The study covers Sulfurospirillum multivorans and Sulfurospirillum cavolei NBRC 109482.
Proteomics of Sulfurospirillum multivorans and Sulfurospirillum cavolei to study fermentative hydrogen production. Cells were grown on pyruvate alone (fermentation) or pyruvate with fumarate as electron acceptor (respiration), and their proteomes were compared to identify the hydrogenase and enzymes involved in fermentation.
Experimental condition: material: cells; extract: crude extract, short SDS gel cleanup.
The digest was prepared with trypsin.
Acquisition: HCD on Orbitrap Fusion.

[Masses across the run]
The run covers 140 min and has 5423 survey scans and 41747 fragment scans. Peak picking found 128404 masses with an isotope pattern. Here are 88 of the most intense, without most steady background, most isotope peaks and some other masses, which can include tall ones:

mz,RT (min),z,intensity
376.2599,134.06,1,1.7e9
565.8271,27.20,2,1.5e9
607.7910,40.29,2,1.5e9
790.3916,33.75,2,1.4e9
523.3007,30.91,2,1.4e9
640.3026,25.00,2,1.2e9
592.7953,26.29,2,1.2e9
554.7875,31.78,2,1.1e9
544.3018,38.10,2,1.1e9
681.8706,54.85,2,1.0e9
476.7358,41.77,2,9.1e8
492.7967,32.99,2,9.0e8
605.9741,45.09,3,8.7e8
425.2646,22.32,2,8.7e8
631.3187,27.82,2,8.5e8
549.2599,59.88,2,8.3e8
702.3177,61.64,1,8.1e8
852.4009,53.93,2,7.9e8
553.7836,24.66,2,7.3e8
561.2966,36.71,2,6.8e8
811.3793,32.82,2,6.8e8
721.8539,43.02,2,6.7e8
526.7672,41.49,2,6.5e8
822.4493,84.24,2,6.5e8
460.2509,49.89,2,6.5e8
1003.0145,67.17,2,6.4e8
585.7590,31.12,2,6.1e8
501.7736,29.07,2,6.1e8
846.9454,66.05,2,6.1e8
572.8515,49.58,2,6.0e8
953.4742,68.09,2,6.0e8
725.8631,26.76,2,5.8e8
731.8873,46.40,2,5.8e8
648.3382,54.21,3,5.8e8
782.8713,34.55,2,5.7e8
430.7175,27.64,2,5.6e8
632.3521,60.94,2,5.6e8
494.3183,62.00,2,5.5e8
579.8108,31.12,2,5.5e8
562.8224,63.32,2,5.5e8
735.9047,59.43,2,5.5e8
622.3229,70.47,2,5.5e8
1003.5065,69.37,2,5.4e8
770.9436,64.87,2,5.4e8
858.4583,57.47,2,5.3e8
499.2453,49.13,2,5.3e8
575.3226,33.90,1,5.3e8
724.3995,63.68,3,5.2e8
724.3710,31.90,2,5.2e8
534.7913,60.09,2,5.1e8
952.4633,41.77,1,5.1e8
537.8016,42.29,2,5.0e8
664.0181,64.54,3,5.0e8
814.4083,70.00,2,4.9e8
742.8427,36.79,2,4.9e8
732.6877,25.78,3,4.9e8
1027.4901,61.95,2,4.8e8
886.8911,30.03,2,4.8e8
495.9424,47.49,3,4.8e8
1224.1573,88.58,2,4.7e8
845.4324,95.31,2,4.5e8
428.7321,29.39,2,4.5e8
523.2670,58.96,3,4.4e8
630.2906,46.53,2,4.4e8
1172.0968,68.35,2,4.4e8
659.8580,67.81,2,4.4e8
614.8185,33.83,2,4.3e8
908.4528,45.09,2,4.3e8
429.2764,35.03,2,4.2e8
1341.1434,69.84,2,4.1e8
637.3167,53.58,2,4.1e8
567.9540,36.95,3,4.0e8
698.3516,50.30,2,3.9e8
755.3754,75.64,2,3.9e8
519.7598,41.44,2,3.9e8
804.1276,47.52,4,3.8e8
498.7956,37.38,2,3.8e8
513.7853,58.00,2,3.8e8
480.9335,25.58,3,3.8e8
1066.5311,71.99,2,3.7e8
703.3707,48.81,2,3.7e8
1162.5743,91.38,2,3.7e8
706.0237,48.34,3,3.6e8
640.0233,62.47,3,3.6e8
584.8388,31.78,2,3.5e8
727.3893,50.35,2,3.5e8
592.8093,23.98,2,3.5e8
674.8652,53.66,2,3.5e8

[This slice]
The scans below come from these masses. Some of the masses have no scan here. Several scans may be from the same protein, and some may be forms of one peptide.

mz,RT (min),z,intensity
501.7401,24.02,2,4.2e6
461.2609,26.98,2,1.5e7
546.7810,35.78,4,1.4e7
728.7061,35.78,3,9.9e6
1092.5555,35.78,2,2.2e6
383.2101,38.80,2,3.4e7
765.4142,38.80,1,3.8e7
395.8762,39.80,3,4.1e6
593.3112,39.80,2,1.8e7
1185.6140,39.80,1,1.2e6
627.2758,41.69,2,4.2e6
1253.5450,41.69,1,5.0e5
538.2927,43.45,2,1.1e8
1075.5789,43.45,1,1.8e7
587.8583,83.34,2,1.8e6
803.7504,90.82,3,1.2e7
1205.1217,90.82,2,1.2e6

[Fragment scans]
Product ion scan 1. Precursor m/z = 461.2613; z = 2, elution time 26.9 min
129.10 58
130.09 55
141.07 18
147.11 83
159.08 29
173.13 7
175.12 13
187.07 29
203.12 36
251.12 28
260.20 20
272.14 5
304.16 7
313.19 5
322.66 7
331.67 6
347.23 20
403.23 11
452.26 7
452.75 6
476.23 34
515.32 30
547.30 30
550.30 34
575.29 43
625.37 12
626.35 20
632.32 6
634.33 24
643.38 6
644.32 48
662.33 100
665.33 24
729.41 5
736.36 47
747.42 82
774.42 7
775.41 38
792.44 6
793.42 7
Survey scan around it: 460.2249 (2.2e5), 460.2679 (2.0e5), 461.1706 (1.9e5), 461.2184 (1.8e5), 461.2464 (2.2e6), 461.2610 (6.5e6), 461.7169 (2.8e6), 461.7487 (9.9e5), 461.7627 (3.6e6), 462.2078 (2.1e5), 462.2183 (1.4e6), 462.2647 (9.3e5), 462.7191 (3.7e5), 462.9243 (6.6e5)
Fragment assignments:
  662.33 b6
  147.11 y1
  747.42 a7
  129.10 y1-H2O
  130.09 y1-NH3
  644.32 b6-H2O
  575.29 b5
  775.41 b7
  476.23 b4
  547.30 a5
  634.33 a6
  347.23 y3
  260.20 y2
  452.26 parent-H2O^2+
  322.66 b6-H2O^2+
  331.67 b6^2+
  452.75 parent-NH3^2+
  272.14 b2
Matches:
1. RDGFVSLK (confident)
Another precursor seems to contribute: GEADFVER [z=2] - y1 175.12, b2 187.07, y2 304.16, y3 403.23, y4 550.30, y5 665.33, y6 736.36

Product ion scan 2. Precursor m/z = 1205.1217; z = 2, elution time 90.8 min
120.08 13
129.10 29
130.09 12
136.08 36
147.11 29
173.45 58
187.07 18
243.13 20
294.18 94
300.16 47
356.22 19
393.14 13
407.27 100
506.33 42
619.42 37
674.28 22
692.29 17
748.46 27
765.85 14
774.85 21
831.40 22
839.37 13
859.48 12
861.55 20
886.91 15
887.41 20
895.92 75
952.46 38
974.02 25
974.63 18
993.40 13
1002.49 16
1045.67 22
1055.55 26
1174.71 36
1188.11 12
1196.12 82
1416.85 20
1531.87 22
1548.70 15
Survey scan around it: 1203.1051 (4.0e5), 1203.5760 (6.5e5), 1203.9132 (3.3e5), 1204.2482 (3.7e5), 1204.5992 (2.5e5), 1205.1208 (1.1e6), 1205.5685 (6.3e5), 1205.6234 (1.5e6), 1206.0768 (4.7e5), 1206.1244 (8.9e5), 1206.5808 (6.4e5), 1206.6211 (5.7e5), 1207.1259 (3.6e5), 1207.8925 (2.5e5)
Fragment assignments:
  407.27 y3
  294.18 y2
  1196.12 parent-H2O^2+
  895.92 b15^2+
  300.16 b3
  506.33 y4
  952.46 b16^2+
  619.42 y5
  136.08 imm. Y
  1174.71 y10
  147.11 y1
  129.10 y1-H2O
  748.46 y6
  1055.55 y17^2+
  974.02 y16^2+
  1045.67 y9
  674.28 b6-H2O
  831.40 b14^2+
  1531.87 y13
  774.85 b13^2+
  1416.85 y12
  887.41 b15-NH3^2+
  861.55 y7
  243.13 int. LE
  356.22 int. LLE
  187.07 b2
  974.63 y8
  692.29 b6
  886.91 b15-H2O^2+
  1548.70 b13
  765.85 b13-H2O^2+
  993.40 b8
  393.14 int. YND
  120.08 imm. F
  859.48 y14^2+
  130.09 y1-NH3
Matches:
1. EGLYNDWDNKEALLELVLFK (confident)

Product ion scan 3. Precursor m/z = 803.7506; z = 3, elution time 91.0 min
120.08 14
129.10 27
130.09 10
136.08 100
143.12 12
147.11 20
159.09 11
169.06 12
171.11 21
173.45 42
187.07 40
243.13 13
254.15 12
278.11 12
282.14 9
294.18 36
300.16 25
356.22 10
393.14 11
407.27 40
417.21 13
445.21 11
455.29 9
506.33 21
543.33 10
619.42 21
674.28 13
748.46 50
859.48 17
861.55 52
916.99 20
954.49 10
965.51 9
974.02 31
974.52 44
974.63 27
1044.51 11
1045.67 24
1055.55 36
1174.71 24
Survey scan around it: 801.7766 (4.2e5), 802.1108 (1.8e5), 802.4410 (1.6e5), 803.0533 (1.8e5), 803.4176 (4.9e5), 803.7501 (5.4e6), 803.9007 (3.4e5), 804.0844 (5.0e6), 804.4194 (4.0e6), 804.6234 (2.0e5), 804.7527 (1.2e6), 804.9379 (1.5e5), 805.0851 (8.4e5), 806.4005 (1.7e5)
Same neutral mass as scan 2, at another charge and at about the same time. Recurring here: scan 2's y6, y7, y8, y9, y10, y14^2+, y16^2+ and y17^2+.
Fragment assignments:
  136.08 imm. Y
  861.55 y7
  748.46 y6
  974.52 y16^2+ 13C
  187.07 b2
  407.27 y3
  294.18 y2
  1055.55 y17^2+
  974.02 y16^2+
  974.63 y8
  129.10 y1-H2O
  300.16 b3
  1045.67 y9
  1174.71 y10
  506.33 y4
  171.11 int. GL
  619.42 y5
  147.11 y1
  916.99 y15^2+
  859.48 y14^2+
  120.08 imm. F
  243.13 int. LE
  674.28 b6-H2O
  278.11 int. YN
  169.06 b2-H2O
  143.12 int. GL-CO
  393.14 int. YND
  445.21 b4-H2O
  159.09 imm. W
  130.09 y1-NH3
  356.22 int. LLE
  455.29 int. LELV
  965.51 y16-NH3^2+
  282.14 b3-H2O
Matches:
1. EGLYNDWDNKEALLELVLFK (confident)

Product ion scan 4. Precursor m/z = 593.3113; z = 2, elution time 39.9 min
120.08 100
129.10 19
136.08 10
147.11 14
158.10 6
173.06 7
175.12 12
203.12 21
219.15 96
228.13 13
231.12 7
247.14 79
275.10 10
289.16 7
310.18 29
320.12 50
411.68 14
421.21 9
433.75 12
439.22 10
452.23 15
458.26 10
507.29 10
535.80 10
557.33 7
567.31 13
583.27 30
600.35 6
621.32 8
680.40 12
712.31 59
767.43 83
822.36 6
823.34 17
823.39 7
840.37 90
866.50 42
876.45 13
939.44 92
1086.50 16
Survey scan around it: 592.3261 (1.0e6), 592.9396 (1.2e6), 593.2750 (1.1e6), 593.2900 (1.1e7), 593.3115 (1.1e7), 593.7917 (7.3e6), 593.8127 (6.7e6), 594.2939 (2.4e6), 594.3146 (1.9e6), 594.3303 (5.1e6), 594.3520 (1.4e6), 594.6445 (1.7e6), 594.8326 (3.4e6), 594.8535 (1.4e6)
Fragment assignments:
  120.08 imm. F
  767.43 y6
  320.12 b3
  866.50 y7
  310.18 y2
  129.10 y1-H2O
  147.11 y1
  876.45 b8
  567.31 y4
  433.75 y7^2+
  680.40 y5
  439.22 y3
  535.80 y9^2+
  458.26 int. SLKE
  136.08 imm. Y
  507.29 y8^2+
  421.21 y3-H2O
  173.06 b2
Matches:
1. DGFVSLKEYK (confident)
Another precursor seems to contribute: VFVQEMYNR [z=2] - y1 175.12, b2 247.14, y2 289.16, y3 452.23, y4 583.27, y5 712.31, y6 840.37, y7 939.44, y8 1086.50

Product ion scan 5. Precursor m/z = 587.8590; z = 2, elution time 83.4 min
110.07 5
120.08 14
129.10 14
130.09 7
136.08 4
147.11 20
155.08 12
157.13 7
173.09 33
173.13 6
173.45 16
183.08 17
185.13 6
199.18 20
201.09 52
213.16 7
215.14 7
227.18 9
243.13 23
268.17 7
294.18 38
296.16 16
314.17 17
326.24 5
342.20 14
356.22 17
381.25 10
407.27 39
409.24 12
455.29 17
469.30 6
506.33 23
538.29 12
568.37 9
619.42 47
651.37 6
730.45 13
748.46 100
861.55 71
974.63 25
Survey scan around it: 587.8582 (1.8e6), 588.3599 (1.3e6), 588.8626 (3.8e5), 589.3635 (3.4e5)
Relative to scan 2, the neutral mass is about 1234.53 Da lighter. Shared peaks include scan 2's y1, y2, y3, y4, y5, y6, y7 and y8. Shifted by that mass: scan 2's b13 to 314.17 (b3 here).
Fragment assignments:
  748.46 y6
  861.55 y7
  201.09 b2
  619.42 y5
  407.27 y3
  294.18 y2
  173.09 a2
  974.63 y8
  506.33 y4
  243.13 int. LE
  147.11 y1
  199.18 int. LL-CO
  314.17 b3
  183.08 b2-H2O
  455.29 int. LELV
  356.22 int. LLE
  296.16 b3-H2O
  129.10 y1-H2O
  120.08 imm. F
  342.20 int. ELV
  730.45 y6-H2O
  409.24 b4-H2O
  538.29 b5-H2O
  227.18 int. LL
  130.09 y1-NH3
  157.13 int. AL-CO
  215.14 int. LE-CO
  213.16 int. LV
  469.30 int. LLEL
  651.37 b6-H2O
  185.13 int. AL
  326.24 int. LVL
Matches:
1. EALLELVLFK (confident)

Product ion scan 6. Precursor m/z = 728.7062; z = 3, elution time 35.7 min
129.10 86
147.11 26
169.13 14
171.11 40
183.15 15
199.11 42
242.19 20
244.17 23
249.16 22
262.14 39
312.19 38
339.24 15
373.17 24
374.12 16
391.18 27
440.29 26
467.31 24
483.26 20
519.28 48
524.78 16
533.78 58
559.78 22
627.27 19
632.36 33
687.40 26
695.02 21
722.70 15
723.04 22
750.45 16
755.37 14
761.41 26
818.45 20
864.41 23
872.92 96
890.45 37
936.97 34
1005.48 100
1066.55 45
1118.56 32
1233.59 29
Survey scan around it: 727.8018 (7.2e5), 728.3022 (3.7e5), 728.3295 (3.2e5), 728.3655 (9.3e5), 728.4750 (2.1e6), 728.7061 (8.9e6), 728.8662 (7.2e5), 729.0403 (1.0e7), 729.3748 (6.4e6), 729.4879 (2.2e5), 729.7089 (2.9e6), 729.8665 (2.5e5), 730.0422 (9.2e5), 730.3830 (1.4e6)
Fragment assignments:
  1005.48 y8
  872.92 y15^2+
  129.10 y1-H2O
  533.78 b10^2+
  519.28 y4
  1066.55 b10
  199.11 b2
  171.11 a2
  262.14 y2
  312.19 b3
  890.45 y7
  936.97 y16^2+
  632.36 y5
  1118.56 y9
  1233.59 y10
  391.18 y3
  440.29 b4
  147.11 y1
  761.41 y6
  373.17 y3-H2O
  864.41 y15-NH3^2+
  723.04 parent-NH3^3+
  559.78 y9^2+
  695.02 y18^3+
  242.19 int. IK
  627.27 int. PVNNSD
  374.12 int. DEE
  750.45 b7
  524.78 b10-H2O^2+
  722.70 parent-H2O^3+
  339.24 int. PIK
Matches:
1. TPIKPVNNSDIDEEIKEDK (confident)

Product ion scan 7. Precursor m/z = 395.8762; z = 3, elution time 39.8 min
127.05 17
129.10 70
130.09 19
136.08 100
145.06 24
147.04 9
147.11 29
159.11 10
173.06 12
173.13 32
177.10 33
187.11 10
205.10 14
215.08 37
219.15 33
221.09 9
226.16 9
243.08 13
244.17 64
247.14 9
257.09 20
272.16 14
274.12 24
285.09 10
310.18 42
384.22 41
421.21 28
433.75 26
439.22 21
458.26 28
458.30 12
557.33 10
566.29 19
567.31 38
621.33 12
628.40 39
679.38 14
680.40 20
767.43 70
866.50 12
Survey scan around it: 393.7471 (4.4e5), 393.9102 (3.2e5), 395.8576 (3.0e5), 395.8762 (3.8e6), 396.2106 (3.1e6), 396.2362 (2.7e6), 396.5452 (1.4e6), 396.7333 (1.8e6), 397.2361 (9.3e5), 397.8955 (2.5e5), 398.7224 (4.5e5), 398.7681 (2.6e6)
Same neutral mass as scan 4, at another charge and at about the same time. Shared peaks include that scan's y1, y2, y3, y4, y5, y6, y7 and y7^2+.
Fragment assignments:
  136.08 imm. Y
  129.10 y1-H2O
  767.43 y6
  310.18 y2
  384.22 y6^2+
  567.31 y4
  219.15 int. FV-CO
  177.10 int. GF-CO
  147.11 y1
  458.26 int. SLKE
  421.21 y3-H2O
  433.75 y7^2+
  145.06 a2
  439.22 y3
  680.40 y5
  130.09 y1-NH3
  205.10 int. GF
  173.06 b2
  866.50 y7
  187.11 int. VS
  159.11 int. VS-CO
  247.14 int. FV
Matches:
1. DGFVSLKEYK (confident)

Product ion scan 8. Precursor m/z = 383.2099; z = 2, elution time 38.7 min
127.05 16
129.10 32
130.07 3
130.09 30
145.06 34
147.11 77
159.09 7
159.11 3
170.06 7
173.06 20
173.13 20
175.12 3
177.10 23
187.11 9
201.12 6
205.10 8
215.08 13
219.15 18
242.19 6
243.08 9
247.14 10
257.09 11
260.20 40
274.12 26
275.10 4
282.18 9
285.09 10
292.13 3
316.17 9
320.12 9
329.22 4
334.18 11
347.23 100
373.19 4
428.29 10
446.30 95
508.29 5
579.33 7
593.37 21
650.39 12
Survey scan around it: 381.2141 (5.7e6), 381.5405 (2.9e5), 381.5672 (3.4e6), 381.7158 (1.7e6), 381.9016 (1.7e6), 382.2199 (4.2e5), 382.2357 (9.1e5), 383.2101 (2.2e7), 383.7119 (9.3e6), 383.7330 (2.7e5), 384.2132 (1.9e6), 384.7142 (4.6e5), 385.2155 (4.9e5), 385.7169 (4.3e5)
Against scan 1, the neutral mass is about 156.10 Da lighter. Recurring here: scan 1's y1, y2 and y3. Moved by the same mass: that scan's b4 to 320.12 (b3 here).
Fragment assignments:
  347.23 y3
  446.30 y4
  147.11 y1
  260.20 y2
  145.06 a2
  129.10 y1-H2O
  130.09 y1-NH3
  177.10 int. GF-CO
  593.37 y5
  173.06 b2
  173.13 int. SL-CO
  219.15 int. FV-CO
  650.39 y6
  334.18 int. FVS
  428.29 y4-H2O
  247.14 int. FV
  316.17 int. FVS-H2O
  320.12 b3
  187.11 int. VS
  205.10 int. GF
  242.19 y2-H2O
  201.12 int. SL
  329.22 y3-H2O
  159.11 int. VS-CO
  292.13 a3
Matches:
1. DGFVSLK (confident)

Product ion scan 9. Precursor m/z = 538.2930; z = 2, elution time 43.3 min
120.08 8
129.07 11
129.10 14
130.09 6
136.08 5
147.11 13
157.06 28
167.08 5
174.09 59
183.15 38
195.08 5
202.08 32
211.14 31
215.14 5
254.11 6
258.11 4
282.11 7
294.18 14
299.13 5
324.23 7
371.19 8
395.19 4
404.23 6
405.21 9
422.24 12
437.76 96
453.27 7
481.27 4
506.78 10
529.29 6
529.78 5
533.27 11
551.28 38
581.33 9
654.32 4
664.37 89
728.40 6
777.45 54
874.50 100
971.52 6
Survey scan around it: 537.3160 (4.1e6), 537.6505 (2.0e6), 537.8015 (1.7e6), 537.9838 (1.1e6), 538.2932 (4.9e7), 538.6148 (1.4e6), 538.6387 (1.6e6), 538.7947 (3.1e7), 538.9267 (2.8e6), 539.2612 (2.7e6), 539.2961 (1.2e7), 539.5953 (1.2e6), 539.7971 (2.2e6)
Fragment assignments:
  874.50 y7
  437.76 y7^2+
  664.37 y5
  174.09 a2
  777.45 y6
  551.28 y4
  183.15 int. PL-CO
  202.08 b2
  211.14 int. PL
  129.10 y1-H2O
  294.18 y2
  147.11 y1
  422.24 y3
  533.27 y4-H2O
  581.33 int. PLIEQ
  405.21 y3-NH3
  120.08 imm. F
  371.19 int. IEQ
  324.23 int. PLI
  453.27 int. PLIE
  282.11 b3-NH3
  404.23 y3-H2O
  728.40 int. PLIEQF
  130.09 y1-NH3
  529.29 parent-H2O^2+
  299.13 b3
  529.78 parent-NH3^2+
  258.11 int. EQ
  395.19 b4-NH3
  481.27 y8^2+
Matches:
1. NSPLIEQFK (confident)

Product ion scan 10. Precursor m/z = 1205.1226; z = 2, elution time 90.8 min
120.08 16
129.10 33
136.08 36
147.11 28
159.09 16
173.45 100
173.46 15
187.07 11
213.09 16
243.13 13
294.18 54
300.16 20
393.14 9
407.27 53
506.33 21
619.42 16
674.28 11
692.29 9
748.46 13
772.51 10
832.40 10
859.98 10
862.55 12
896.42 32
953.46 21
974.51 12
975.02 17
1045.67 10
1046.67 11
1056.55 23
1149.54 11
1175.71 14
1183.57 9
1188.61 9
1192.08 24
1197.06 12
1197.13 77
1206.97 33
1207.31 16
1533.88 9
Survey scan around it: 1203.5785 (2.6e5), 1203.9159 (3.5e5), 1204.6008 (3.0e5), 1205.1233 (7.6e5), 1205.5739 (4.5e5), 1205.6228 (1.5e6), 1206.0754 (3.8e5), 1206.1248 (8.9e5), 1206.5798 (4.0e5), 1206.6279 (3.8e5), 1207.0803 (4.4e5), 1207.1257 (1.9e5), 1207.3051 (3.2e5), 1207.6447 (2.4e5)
Same neutral mass as scan 3, at another charge and at about the same time. Shared peaks include that scan's b3, y1, y2, y3, y4, y5, y6 and y9.
Fragment assignments:
  294.18 y2
  407.27 y3
  136.08 imm. Y
  129.10 y1-H2O
  147.11 y1
  506.33 y4
  300.16 b3
  120.08 imm. F
  619.42 y5
  159.09 imm. W
  748.46 y6
  1046.67 y9 13C
  674.28 b6-H2O
  187.07 b2
  1045.67 y9
  393.14 int. YND
  692.29 b6
Matches:
1. EGLYNDWDNKEALLELVLFK (confident)

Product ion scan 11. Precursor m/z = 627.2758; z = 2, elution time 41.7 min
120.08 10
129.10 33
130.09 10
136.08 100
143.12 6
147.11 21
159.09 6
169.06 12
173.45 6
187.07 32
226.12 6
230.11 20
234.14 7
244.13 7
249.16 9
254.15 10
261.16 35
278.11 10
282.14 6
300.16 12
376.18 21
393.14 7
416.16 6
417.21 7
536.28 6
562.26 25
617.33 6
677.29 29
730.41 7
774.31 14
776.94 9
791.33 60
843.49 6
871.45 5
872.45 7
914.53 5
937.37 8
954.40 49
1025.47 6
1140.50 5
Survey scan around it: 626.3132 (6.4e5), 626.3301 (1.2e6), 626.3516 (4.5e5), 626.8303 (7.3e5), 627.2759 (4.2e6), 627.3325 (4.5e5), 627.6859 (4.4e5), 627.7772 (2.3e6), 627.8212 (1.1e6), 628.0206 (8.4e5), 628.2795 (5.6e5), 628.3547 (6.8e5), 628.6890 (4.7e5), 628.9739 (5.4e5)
Compared with scan 2, the neutral mass is about 1155.69 Da lighter. Shared peaks include scan 2's b2, b3 and y1. Moved by the same mass: scan 2's y12 to 261.16 (y2 here), y13 to 376.18 (y3 here).
Fragment assignments:
  136.08 imm. Y
  791.33 y6
  954.40 y7
  261.16 y2
  129.10 y1-H2O
  187.07 b2
  677.29 y5
  562.26 y4
  376.18 y3
  147.11 y1
  774.31 y6-NH3
  300.16 b3
  169.06 b2-H2O
  130.09 y1-NH3
  278.11 int. YN
  937.37 y7-NH3
  393.14 int. YND
  244.13 y2-NH3
  159.09 imm. W
  282.14 b3-H2O
  416.16 int. NDW
Matches:
1. EGLYNDWDNK (confident)

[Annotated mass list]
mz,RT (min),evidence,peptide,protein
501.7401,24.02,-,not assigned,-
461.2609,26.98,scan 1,RDGFVSLK,htpG
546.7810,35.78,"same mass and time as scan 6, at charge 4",TPIKPVNNSDIDEEIKEDK,htpG
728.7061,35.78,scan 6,TPIKPVNNSDIDEEIKEDK,htpG
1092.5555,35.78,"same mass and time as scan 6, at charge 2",TPIKPVNNSDIDEEIKEDK,htpG
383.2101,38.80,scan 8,DGFVSLK,htpG
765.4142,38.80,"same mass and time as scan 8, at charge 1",DGFVSLK,htpG
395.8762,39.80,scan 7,DGFVSLKEYK,htpG
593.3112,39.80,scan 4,DGFVSLKEYK,htpG
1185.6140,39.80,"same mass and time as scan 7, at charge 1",DGFVSLKEYK,htpG
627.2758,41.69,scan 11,EGLYNDWDNK,htpG
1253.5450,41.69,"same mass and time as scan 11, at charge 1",EGLYNDWDNK,htpG
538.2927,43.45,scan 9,NSPLIEQFK,htpG
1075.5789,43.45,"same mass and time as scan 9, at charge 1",NSPLIEQFK,htpG
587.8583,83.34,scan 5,EALLELVLFK,htpG
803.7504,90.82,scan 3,EGLYNDWDNKEALLELVLFK,htpG
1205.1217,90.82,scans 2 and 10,EGLYNDWDNKEALLELVLFK,htpG

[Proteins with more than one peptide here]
- Scans 1, 2, 3, 4, 5, 6, 7, 8, 9, 10 and 11: 8 peptides of Chaperone protein HtpG (htpG, A0AA86AMI3). These scans cover residues 385-404, 408-418, 441-449 and 476-494 of its 623 residues.